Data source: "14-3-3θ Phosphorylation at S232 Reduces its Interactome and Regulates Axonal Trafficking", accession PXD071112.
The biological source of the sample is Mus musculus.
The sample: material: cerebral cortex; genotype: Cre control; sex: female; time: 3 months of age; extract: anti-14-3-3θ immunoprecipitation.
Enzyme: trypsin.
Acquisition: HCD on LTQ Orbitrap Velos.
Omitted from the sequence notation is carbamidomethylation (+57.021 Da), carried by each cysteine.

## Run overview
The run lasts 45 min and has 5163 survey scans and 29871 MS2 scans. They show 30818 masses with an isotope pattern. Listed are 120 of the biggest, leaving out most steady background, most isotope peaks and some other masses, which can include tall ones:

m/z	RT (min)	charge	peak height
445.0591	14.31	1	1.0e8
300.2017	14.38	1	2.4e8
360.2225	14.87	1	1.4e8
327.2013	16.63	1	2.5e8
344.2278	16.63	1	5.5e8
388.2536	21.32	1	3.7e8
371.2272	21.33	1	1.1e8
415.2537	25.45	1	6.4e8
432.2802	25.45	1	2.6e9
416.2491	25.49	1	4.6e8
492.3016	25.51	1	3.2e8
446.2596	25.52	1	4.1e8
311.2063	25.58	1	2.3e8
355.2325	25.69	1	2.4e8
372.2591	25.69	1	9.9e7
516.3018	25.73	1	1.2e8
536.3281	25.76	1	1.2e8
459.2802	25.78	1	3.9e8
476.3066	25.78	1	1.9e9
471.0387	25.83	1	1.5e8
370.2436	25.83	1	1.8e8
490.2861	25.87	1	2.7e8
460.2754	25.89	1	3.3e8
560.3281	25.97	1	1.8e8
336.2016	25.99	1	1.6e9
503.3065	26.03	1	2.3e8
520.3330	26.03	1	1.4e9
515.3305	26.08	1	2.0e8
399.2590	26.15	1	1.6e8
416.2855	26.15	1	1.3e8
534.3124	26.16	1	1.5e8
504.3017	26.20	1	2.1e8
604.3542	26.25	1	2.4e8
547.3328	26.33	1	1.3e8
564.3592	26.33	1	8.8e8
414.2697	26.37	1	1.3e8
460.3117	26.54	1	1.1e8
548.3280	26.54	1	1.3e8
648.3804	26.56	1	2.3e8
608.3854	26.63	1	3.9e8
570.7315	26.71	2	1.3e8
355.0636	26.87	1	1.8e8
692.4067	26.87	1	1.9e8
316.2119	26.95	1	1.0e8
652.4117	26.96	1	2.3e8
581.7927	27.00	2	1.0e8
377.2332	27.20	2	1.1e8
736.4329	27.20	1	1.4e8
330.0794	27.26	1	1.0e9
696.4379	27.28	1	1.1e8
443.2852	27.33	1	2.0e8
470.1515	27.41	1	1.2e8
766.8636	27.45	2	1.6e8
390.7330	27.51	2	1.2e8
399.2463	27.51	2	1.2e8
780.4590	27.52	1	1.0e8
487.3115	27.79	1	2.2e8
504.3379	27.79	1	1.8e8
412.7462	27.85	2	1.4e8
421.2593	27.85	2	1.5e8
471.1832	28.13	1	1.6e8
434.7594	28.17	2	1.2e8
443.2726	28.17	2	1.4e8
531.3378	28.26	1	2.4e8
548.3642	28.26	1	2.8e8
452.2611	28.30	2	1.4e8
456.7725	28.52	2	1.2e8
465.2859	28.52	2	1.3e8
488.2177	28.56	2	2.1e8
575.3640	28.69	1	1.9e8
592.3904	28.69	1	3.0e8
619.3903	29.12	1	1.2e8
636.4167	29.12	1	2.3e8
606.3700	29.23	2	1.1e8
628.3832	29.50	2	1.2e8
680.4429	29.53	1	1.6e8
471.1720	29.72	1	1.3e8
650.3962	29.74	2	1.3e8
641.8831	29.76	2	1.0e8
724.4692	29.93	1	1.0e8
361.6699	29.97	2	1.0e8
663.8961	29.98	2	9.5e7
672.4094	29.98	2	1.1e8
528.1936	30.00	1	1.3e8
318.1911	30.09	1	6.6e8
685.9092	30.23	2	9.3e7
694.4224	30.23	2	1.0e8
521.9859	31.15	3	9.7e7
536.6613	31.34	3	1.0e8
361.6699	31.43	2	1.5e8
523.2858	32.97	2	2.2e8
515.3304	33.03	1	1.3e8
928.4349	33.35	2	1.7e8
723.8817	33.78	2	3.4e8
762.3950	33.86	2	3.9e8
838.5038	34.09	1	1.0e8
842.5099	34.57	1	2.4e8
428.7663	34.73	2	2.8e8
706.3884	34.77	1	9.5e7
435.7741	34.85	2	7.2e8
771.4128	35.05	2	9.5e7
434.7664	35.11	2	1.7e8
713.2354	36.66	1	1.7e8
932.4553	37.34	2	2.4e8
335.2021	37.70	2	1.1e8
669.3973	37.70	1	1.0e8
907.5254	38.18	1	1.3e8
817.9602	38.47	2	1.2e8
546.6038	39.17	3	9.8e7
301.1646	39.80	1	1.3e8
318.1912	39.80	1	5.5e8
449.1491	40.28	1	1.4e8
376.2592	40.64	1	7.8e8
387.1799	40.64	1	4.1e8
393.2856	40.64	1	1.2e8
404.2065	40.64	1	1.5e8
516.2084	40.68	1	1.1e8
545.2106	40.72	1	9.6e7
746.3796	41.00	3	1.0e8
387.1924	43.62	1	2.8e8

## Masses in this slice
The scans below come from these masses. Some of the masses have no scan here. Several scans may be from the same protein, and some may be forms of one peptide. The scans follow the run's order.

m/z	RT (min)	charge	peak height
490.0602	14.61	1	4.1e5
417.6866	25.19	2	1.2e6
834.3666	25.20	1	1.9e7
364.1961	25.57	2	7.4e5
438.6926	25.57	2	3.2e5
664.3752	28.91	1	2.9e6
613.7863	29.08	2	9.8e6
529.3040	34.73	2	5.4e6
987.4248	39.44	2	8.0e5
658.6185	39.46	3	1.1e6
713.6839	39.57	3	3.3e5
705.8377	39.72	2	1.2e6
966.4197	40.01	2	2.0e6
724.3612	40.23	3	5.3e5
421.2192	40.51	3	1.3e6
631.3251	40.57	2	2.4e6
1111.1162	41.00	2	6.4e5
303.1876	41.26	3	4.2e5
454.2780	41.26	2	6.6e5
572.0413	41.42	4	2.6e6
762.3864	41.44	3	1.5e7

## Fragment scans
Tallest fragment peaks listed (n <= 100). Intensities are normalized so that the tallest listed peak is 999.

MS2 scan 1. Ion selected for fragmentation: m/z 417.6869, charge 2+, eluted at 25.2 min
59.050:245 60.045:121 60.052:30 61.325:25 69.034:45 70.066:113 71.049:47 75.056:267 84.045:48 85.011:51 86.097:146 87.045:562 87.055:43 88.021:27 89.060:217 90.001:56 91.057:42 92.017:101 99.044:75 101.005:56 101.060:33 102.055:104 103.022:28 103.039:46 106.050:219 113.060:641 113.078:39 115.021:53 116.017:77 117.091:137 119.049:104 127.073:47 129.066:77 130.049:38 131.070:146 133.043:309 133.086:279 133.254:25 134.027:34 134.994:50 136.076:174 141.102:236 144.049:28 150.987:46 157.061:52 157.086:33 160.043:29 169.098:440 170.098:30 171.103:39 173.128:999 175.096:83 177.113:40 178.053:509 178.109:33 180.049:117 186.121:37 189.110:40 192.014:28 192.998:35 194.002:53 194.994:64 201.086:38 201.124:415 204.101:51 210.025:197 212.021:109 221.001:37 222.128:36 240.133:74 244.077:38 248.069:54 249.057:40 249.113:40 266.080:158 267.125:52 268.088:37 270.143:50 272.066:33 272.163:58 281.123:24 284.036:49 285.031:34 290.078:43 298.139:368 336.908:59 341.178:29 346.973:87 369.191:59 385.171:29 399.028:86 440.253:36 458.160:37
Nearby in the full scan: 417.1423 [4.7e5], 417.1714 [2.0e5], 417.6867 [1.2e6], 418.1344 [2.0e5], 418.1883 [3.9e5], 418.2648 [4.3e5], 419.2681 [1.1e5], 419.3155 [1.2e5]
Candidate sequences:
  SLAPAECS (confidence 0.90)
Peak annotations: 60.045 -> a1, 70.066 -> imm P, 84.045 -> imm E-H2O, 86.097 -> imm L/I, 102.055 -> imm E, 106.050 -> y1, 133.043 -> imm C(cam), 173.128 -> a2, 201.124 -> b2, 240.133 -> int. APA, 248.069 -> y2-H2O, 266.080 -> y2, 272.163 -> b3, 298.139 -> int. PAE, 440.253 -> b5

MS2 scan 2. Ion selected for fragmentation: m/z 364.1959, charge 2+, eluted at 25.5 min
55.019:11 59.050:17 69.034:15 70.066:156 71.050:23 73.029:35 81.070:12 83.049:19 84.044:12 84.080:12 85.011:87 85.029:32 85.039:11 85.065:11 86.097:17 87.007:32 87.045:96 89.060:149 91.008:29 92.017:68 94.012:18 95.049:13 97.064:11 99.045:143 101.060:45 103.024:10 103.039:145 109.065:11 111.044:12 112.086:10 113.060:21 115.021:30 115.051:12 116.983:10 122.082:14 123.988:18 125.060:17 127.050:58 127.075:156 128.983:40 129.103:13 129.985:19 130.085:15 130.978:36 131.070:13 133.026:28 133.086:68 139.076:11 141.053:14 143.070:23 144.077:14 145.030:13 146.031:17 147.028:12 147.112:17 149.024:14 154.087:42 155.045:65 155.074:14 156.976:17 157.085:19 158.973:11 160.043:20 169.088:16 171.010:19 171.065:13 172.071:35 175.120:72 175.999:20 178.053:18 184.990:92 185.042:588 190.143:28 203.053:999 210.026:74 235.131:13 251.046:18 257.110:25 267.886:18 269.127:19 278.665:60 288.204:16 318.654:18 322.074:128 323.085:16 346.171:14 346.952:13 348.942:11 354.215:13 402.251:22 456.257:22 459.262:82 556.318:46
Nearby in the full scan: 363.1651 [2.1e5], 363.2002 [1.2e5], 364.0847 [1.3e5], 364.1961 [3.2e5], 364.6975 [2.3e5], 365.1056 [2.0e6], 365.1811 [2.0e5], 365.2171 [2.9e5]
Candidate sequences:
  GNPGNIR (confidence 0.45)
  another sequence or form (confidence 0.55)
Peak annotations: 70.066 -> imm P, 86.097 -> imm L/I, 112.086 -> imm R-NH3, 144.077 -> a2, 155.045 -> b2-NH3, 172.071 -> b2, 175.120 -> y1, 269.127 -> b3, 278.665 -> y5++, 288.204 -> y2, 402.251 -> y3, 459.262 -> y4, 556.318 -> y5

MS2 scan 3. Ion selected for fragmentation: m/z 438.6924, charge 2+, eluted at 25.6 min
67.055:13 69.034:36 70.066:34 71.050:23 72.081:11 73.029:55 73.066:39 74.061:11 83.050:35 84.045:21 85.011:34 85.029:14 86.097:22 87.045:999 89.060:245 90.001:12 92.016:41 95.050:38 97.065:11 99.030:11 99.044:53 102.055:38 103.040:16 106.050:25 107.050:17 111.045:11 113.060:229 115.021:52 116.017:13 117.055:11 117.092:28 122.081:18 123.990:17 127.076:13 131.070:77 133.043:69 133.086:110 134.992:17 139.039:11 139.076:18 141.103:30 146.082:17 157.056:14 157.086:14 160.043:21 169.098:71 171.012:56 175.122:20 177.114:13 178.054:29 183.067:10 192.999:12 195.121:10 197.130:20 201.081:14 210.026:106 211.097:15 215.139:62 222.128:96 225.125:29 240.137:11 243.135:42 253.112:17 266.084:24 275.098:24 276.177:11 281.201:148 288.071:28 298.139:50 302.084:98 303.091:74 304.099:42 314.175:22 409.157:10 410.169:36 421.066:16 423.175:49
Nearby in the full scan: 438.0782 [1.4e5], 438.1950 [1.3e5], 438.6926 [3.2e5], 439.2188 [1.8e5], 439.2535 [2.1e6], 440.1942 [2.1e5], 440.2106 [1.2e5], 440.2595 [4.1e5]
Candidate sequences: unidentified

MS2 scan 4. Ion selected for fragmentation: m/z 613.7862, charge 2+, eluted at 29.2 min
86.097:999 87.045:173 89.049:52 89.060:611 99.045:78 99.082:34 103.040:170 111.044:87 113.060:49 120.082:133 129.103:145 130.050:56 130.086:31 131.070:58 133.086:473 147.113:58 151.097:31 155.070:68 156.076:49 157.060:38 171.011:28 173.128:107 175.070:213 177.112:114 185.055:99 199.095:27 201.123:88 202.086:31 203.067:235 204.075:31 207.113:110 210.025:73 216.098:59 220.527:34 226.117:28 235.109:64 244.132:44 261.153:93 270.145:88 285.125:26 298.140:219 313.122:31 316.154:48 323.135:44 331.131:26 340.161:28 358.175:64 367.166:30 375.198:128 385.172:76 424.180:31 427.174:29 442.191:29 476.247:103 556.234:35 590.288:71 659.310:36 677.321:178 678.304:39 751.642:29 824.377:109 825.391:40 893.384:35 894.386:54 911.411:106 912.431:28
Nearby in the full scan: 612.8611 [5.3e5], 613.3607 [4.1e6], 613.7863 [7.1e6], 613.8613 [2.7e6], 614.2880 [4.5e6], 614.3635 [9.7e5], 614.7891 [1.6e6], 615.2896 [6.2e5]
Candidate sequences:
  DSLSFSNTNNK (confidence 0.99)
Peak annotations: 86.097 -> imm L/I, 120.082 -> imm F, 129.103 -> y1-H2O, 130.086 -> y1-NH3, 147.113 -> y1, 173.128 -> int. SL-CO, 175.070 -> a2, 185.055 -> b2-H2O, 201.123 -> int. SL, 203.067 -> b2, 207.113 -> int. SF-CO, 216.098 -> int. NT, 235.109 -> int. SF, 244.132 -> y2-NH3, 261.153 -> y2, 298.140 -> b3-H2O, 316.154 -> b3, 358.175 -> y3-NH3, 375.198 -> y3, 385.172 -> b4-H2O, 476.247 -> y4, 590.288 -> y5, 659.310 -> y6-H2O, 677.321 -> y6, 824.377 -> y7, 894.386 -> y8-NH3, 911.411 -> y8

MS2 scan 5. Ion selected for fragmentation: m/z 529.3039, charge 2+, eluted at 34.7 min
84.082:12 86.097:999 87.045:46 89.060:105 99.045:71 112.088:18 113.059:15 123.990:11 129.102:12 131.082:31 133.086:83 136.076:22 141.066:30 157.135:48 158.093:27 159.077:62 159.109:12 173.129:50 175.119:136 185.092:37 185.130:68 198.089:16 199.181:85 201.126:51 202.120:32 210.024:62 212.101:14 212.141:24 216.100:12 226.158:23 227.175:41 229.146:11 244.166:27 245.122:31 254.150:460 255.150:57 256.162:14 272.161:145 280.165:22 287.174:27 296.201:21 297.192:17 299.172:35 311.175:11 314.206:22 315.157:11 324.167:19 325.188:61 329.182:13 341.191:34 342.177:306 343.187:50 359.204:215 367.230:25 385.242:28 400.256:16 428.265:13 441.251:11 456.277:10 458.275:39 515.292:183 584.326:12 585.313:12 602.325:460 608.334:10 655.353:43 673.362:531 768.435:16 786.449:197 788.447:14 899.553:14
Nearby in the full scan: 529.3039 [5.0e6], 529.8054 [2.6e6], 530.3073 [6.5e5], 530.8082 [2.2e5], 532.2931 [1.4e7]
Candidate sequences:
  ASLLASGVPSR (confidence 0.75)
  another sequence or form (confidence 0.25)
Peak annotations: 86.097 -> imm L/I, 112.088 -> imm R-NH3, 131.082 -> a2, 141.066 -> b2-H2O, 157.135 -> int. LA-CO, 158.093 -> y1-NH3, 159.077 -> b2, 175.119 -> y1, 185.092 -> int. PS, 185.130 -> int. LA, 198.089 -> int. ASG-H2O, 199.181 -> int. LL-CO, 216.100 -> int. ASG, 227.175 -> int. LL, 244.166 -> a3, 245.122 -> y2-NH3, 254.150 -> b3-H2O, 272.161 -> b3, 314.206 -> int. SLL, 329.182 -> int. LASG, 341.191 -> y3-H2O, 342.177 -> y3-NH3, 359.204 -> y3, 367.230 -> b4-H2O, 385.242 -> b4, 441.251 -> y4-NH3, 456.277 -> b5, 458.275 -> y4, 515.292 -> y5, 602.325 -> y6, 655.353 -> y7-H2O, 673.362 -> y7, 768.435 -> y8-H2O, 786.449 -> y8

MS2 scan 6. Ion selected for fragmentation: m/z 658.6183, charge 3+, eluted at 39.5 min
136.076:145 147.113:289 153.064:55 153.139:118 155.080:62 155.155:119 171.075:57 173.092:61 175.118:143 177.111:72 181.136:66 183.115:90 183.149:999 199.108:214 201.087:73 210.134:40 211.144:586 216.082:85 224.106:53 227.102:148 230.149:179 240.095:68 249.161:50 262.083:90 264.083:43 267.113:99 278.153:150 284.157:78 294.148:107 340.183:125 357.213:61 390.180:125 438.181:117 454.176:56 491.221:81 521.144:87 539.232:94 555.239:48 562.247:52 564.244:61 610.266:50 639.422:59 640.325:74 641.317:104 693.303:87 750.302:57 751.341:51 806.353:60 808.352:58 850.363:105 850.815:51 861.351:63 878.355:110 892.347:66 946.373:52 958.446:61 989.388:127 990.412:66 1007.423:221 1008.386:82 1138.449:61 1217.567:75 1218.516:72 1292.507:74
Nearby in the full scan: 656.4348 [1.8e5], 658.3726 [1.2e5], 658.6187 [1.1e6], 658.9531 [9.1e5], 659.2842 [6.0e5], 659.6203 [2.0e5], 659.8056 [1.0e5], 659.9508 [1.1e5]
Candidate sequences:
  (+26)-LAEQAERYDDM(ox)ATCMK (confidence 0.85)
  another sequence or form (confidence 0.15)
Peak annotations: 136.076 -> imm Y, 147.113 -> y1, 183.149 -> a2, 211.144 -> b2, 278.153 -> y2, 340.183 -> b3, 438.181 -> y3, 539.232 -> y4, 564.244 -> int. ERYD, 610.266 -> y5, 693.303 -> y6-CH4SO, 1217.567 -> b10

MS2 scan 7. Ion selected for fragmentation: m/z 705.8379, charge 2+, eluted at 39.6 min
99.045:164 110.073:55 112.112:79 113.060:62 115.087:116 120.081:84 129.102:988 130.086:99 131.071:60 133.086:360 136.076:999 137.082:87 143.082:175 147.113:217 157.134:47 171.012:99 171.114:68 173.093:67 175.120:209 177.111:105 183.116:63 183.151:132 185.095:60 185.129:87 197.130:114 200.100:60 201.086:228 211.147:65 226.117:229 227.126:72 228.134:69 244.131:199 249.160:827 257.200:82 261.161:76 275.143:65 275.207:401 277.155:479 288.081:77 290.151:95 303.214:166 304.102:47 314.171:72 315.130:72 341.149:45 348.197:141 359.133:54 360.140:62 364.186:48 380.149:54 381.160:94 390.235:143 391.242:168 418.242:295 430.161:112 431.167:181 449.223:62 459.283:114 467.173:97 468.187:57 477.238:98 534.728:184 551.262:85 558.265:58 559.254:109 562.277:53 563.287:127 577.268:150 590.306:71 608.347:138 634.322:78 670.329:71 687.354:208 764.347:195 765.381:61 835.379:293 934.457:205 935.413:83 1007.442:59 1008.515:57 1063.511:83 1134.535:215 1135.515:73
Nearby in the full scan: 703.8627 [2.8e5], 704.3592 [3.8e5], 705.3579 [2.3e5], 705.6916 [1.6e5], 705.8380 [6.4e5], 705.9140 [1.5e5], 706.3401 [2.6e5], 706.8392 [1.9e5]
Candidate sequences: not identified

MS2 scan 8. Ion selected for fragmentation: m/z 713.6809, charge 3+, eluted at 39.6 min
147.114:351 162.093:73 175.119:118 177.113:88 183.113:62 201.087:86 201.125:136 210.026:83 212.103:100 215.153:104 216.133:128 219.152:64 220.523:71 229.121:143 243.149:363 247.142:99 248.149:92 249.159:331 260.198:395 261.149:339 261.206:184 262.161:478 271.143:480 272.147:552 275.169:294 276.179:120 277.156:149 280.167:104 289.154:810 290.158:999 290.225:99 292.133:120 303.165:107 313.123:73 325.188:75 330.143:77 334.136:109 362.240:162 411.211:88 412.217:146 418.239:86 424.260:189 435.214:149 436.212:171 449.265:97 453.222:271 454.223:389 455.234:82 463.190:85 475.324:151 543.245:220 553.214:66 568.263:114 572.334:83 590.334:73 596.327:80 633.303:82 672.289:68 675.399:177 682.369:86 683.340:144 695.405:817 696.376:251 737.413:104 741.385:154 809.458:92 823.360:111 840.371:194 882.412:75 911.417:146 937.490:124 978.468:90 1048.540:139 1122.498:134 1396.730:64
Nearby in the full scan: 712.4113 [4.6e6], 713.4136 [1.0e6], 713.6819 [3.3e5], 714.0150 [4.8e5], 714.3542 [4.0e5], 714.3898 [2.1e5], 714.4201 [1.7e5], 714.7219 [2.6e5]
Candidate sequences:
  QT(-h2o)IENSQGAYQEAFDISKK (confidence 0.55)
  QTIENS(-h2o)QGAYQEAFDISKK (confidence 0.20)
  another sequence or form (confidence 0.25)
Peak annotations under the best match: 147.114 -> y1, 212.103 -> b2, 325.188 -> b3, 362.240 -> y3, 436.212 -> b4-H2O, 454.223 -> b4, 475.324 -> y4, 568.263 -> b5, 572.334 -> y5-H2O, 737.413 -> y6, 823.360 -> b8-NH3, 840.371 -> b8, 911.417 -> b9, 937.490 -> y8, 1048.540 -> y9-NH3

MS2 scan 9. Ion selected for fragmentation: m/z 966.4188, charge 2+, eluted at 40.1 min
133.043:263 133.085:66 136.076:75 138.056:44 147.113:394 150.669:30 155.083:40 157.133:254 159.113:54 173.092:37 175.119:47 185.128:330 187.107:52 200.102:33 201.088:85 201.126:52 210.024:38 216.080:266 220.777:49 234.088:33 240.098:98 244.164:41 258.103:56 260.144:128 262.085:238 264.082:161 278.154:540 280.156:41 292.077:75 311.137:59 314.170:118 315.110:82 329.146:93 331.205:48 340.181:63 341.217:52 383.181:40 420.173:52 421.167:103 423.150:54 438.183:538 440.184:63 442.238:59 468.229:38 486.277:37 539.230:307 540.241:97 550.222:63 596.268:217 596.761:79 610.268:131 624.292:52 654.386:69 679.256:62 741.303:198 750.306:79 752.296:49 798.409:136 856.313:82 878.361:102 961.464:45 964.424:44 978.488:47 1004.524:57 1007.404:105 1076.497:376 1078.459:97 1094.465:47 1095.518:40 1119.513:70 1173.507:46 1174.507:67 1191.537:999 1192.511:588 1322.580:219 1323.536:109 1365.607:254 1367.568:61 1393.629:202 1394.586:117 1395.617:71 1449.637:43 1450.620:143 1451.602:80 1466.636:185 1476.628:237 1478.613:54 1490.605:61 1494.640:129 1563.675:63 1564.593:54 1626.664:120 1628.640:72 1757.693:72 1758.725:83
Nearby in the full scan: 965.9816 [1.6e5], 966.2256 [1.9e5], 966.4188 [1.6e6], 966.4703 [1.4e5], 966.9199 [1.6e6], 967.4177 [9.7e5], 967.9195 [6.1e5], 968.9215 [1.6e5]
Against scan 6, the neutral mass is about 42.01 Da lighter. The peaks in common include that scan's y1, y2, y3, y4 and y5.
Candidate sequences:
  LAEQAERYDDMATCMK (confidence 0.99)
Peak annotations: 133.043 -> imm C(cam), 136.076 -> imm Y, 147.113 -> y1, 155.083 -> int. AT-H2O, 157.133 -> a2, 173.092 -> int. AT, 185.128 -> b2, 200.102 -> int. QA, 201.088 -> int. AE, 234.088 -> int. TC-CO, 260.144 -> y2-H2O, 262.085 -> int. TC, 264.082 -> int. CM-CO, 278.154 -> y2, 292.077 -> int. CM, 311.137 -> int. AEQ-H2O, 314.170 -> b3, 329.146 -> int. AEQ, 420.173 -> y3-H2O, 438.183 -> y3, 539.230 -> y4, 550.222 -> int. RYDD, 596.268 -> b10++, 610.268 -> y5, 624.292 -> b6-H2O, 741.303 -> y6, 798.409 -> b7, 961.464 -> b8, 1076.497 -> b9, 1173.507 -> b10-H2O, 1174.507 -> b10-NH3, 1191.537 -> b10, 1322.580 -> b11, 1476.628 -> b13-H2O, 1490.605 -> y12, 1494.640 -> b13

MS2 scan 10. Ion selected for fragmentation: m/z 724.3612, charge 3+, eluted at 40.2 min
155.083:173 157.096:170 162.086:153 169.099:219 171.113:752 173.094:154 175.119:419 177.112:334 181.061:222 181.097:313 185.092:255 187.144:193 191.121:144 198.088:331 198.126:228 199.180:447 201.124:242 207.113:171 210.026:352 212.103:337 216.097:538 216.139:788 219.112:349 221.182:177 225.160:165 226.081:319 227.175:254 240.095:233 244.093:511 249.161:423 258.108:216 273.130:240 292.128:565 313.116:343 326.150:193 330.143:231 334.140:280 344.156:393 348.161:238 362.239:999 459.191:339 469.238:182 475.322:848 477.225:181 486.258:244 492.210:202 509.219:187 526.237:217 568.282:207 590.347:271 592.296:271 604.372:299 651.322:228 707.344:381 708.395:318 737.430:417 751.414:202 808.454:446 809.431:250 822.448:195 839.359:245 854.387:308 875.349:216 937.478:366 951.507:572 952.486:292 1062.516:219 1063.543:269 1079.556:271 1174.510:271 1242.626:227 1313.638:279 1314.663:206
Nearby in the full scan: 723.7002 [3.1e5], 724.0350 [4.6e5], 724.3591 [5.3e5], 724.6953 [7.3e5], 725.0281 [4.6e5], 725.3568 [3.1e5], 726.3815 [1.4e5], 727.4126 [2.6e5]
Candidate sequences:
  QTIENSQGAYQE(me)AFDISKK (confidence 0.40)
  another sequence or form (confidence 0.60)
Peak annotations: 212.103 -> b2-H2O, 292.128 -> int. GAY, 334.140 -> int. AFD, 344.156 -> int. SQGA, 362.239 -> y3, 475.322 -> y4, 590.347 -> y5, 808.454 -> y7, 951.507 -> y8, 1079.556 -> y9, 1242.626 -> y10

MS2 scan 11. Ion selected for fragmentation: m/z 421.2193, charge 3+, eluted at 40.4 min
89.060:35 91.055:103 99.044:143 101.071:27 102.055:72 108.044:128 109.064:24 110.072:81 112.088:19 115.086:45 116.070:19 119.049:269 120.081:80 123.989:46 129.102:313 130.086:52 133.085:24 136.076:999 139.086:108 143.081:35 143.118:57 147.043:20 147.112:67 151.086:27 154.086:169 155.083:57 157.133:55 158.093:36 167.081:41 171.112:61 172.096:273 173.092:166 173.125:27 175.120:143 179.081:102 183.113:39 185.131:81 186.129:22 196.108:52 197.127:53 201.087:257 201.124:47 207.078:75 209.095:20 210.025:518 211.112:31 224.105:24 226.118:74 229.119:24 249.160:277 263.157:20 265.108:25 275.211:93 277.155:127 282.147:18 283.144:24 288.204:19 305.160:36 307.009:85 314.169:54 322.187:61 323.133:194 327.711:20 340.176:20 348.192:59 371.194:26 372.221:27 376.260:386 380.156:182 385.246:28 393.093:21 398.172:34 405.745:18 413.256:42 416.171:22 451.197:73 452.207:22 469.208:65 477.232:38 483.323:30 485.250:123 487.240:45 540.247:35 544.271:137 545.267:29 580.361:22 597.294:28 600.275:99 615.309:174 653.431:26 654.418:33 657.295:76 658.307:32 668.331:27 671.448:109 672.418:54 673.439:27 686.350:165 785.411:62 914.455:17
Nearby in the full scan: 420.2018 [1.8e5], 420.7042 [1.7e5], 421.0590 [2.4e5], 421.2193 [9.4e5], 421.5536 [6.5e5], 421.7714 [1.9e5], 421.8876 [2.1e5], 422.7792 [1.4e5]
Candidate sequences:
  YLAEVAAGDD(-h2o)KK (confidence 0.65)
  YLAEVAAGD(-h2o)DKK (confidence 0.25)
Peak annotations under the best match: 102.055 -> imm E, 129.102 -> y1-H2O, 130.086 -> y1-NH3, 136.076 -> imm Y, 147.112 -> y1, 249.160 -> a2, 275.211 -> y2, 277.155 -> b2, 314.169 -> int. LAE, 348.192 -> b3, 371.194 -> int. AEVA, 372.221 -> y3, 477.232 -> b4, 544.271 -> y5, 597.294 -> y6-H2O, 615.309 -> y6, 668.331 -> y7-H2O, 686.350 -> y7, 785.411 -> y8, 914.455 -> y9

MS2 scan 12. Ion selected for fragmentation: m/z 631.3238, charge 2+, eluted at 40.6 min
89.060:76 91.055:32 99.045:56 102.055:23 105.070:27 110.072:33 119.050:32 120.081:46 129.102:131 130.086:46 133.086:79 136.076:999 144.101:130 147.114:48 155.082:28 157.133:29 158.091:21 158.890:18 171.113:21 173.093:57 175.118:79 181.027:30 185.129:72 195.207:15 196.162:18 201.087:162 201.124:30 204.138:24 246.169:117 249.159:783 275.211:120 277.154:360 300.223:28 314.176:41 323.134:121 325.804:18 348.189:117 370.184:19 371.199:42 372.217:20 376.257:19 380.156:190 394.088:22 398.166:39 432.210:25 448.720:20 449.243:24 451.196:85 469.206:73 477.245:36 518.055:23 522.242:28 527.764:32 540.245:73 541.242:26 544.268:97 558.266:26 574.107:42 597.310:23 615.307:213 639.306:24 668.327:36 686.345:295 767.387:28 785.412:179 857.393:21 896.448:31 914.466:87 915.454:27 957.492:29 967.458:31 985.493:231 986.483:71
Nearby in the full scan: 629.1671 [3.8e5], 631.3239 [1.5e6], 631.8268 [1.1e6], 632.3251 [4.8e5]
Candidate sequences:
  YLAEVAAGDD(-h2o)KK (confidence 0.60)
  YLAEVAAGD(-h2o)DKK (confidence 0.25)
Peak annotations under the best match: 102.055 -> imm E, 129.102 -> y1-H2O, 130.086 -> y1-NH3, 136.076 -> imm Y, 147.114 -> y1, 157.133 -> int. LA-CO, 171.113 -> int. VA, 173.093 -> int. AE-CO, 185.129 -> int. LA, 201.087 -> int. AE, 249.159 -> a2, 275.211 -> y2, 277.154 -> b2, 348.189 -> b3, 372.217 -> y3, 398.166 -> int. GDD(-h2o)K, 448.720 -> y9-H2O++, 544.268 -> y5, 558.266 -> b11++, 597.310 -> y6-H2O, 615.307 -> y6, 668.327 -> y7-H2O, 686.345 -> y7, 785.412 -> y8, 896.448 -> y9-H2O, 914.466 -> y9, 985.493 -> y10

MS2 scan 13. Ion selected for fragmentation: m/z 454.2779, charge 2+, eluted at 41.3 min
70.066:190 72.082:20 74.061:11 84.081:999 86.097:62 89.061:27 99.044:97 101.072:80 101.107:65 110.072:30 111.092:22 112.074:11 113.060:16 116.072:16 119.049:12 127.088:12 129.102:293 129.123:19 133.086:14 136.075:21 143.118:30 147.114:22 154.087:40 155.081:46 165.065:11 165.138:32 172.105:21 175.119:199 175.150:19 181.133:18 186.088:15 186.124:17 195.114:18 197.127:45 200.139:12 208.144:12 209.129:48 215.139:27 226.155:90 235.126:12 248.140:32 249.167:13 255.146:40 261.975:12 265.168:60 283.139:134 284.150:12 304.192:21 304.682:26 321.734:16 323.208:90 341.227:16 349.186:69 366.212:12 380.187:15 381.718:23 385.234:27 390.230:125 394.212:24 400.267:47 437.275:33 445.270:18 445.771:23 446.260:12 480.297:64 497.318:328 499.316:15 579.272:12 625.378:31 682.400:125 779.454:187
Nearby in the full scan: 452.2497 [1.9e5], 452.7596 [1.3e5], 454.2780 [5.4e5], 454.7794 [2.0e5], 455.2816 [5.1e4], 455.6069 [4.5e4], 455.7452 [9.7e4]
Candidate sequences:
  KPGQPPKR (confidence 0.99)
Peak annotations: 70.066 -> imm P, 84.081 -> imm K-NH3, 101.072 -> imm Q, 101.107 -> a1, 175.119 -> y1, 208.144 -> b2-H2O, 209.129 -> b2-NH3, 226.155 -> b2, 249.167 -> y4++, 265.168 -> b3-H2O, 283.139 -> int. PGQ, 304.682 -> y5-NH3++, 323.208 -> int. PPK, 381.718 -> y7-NH3++, 390.230 -> y7++, 394.212 -> b4-NH3, 400.267 -> y3, 445.270 -> precursor-H2O++, 480.297 -> y4-NH3, 497.318 -> y4, 625.378 -> y5, 682.400 -> y6, 779.454 -> y7

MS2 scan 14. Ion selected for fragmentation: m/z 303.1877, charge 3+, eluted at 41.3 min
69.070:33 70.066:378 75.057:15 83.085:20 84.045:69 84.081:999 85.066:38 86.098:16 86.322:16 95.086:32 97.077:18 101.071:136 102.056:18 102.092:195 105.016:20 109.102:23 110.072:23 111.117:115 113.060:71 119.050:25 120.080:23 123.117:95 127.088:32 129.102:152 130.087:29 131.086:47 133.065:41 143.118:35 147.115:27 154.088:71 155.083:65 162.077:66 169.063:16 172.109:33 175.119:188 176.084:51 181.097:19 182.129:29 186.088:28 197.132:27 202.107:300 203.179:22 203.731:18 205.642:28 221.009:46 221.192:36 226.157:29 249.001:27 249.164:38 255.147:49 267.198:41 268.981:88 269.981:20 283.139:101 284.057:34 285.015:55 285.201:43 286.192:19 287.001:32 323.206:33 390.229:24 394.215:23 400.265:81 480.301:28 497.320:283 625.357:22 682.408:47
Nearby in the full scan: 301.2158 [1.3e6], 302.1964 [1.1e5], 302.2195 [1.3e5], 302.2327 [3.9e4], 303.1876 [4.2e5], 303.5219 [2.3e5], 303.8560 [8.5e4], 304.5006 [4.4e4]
Same neutral mass as scan 13, in a different charge state and at about the same time. The peaks in common include scan 13's b2, y1, y3, y4, y4++, y6 and y7++.
Candidate sequences:
  KPGQPPKR (confidence 0.95)
Peak annotations: 70.066 -> imm P, 84.045 -> imm Q-NH3, 84.081 -> imm K-NH3, 101.071 -> imm Q, 175.119 -> y1, 226.157 -> b2, 249.164 -> y4++, 283.139 -> int. PGQ, 286.192 -> y2-NH3, 323.206 -> int. PPK, 390.229 -> y7++, 394.215 -> b4-NH3, 400.265 -> y3, 480.301 -> y4-NH3, 497.320 -> y4, 682.408 -> y6

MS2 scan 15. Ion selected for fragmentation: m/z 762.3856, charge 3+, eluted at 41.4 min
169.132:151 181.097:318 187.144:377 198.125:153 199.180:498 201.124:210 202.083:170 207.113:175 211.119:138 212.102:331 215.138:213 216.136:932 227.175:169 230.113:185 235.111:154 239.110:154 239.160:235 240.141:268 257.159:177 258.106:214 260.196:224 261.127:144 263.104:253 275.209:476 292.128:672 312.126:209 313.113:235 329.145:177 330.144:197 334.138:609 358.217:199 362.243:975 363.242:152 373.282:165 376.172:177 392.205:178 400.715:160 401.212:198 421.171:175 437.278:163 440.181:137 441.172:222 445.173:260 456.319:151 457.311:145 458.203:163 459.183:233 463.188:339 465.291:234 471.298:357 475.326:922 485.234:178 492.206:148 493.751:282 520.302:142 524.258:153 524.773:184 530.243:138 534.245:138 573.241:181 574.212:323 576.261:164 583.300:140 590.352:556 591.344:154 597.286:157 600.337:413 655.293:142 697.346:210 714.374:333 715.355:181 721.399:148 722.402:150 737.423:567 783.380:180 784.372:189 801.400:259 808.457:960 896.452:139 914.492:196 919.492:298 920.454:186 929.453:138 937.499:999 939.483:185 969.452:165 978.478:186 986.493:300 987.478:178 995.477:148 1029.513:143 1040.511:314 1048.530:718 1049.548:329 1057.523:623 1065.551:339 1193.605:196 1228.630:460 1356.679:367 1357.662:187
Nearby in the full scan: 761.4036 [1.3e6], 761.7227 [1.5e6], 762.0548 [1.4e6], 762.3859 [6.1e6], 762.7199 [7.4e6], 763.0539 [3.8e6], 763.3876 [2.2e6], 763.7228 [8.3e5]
Candidate sequences:
  KQTIENSQGAYQEAFDISKK (confidence 0.99)
Peak annotations: 187.144 -> int. TI-CO, 198.125 -> int. SK-H2O, 201.124 -> int. IS, 202.083 -> int. NS, 207.113 -> int. AY-CO, 212.102 -> int. QT-H2O, 215.138 -> int. TI, 216.136 -> int. SK, 230.113 -> int. QT, 235.111 -> int. AY, 257.159 -> b2, 263.104 -> int. FD, 275.209 -> y2, 292.128 -> int. YQ, 329.145 -> int. QEA, 330.144 -> int. NSQ, 334.138 -> int. AFD, 362.243 -> y3, 392.205 -> b7-H2O++, 401.212 -> b7++, 421.171 -> int. YQE, 457.311 -> y4-H2O, 459.183 -> int. ENSQ, 471.298 -> b4, 475.326 -> y4, 485.234 -> b9-NH3++, 493.751 -> b9++, 524.773 -> y9-NH3++, 583.300 -> b5-NH3, 590.352 -> y5, 600.337 -> b5, 697.346 -> b6-NH3, 714.374 -> b6, 737.423 -> y6, 784.372 -> b7-NH3, 801.400 -> b7, 808.457 -> y7, 919.492 -> y8-H2O, 929.453 -> b8, 937.499 -> y8, 969.452 -> b9-NH3, 986.493 -> b9, 1040.511 -> b10-NH3, 1048.530 -> y9-NH3, 1057.523 -> b10, 1065.551 -> y9, 1228.630 -> y10, 1356.679 -> y12

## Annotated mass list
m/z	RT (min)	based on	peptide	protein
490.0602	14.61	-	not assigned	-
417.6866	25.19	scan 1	SLAPAECS	-
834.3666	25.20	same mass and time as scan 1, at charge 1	SLAPAECS	-
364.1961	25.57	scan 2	GNPGNIR (only a guess)	C1qa, if the peptide is right
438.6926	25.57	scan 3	not assigned	-
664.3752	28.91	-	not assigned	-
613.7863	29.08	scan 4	DSLSFSNTNNK	C1qa
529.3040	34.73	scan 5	ASLLASGVPSR (uncertain)	-
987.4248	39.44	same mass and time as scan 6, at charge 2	(+26)-LAEQAERYDDM(ox)ATCMK	Ywhaq
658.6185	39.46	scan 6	(+26)-LAEQAERYDDM(ox)ATCMK	Ywhaq
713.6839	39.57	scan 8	QT(-h2o)IENSQGAYQEAFDISKK (uncertain)	Ywhaq, if the peptide is right
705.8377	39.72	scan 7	not assigned	-
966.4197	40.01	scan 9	LAEQAERYDDMATCMK	Ywhaq
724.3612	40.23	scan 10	QTIENSQGAYQE(me)AFDISKK (only a guess)	Ywhaq, if the peptide is right
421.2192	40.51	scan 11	YLAEVAAGDD(-h2o)KK (site uncertain)	Ywhaz
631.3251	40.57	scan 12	YLAEVAAGDD(-h2o)KK (site uncertain)	Ywhaz
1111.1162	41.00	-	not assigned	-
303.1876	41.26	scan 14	KPGQPPKR	-
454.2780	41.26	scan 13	KPGQPPKR	-
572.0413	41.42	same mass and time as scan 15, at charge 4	KQTIENSQGAYQEAFDISKK	Ywhaq
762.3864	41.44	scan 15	KQTIENSQGAYQEAFDISKK	Ywhaq

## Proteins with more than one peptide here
- Scans 6, 9 and 15: 2 peptides of 14-3-3 protein theta (Ywhaq, P68254). These scans cover residues 12-27 and 139-158 of its 245 residues. Scans 8 and 10 may belong here too.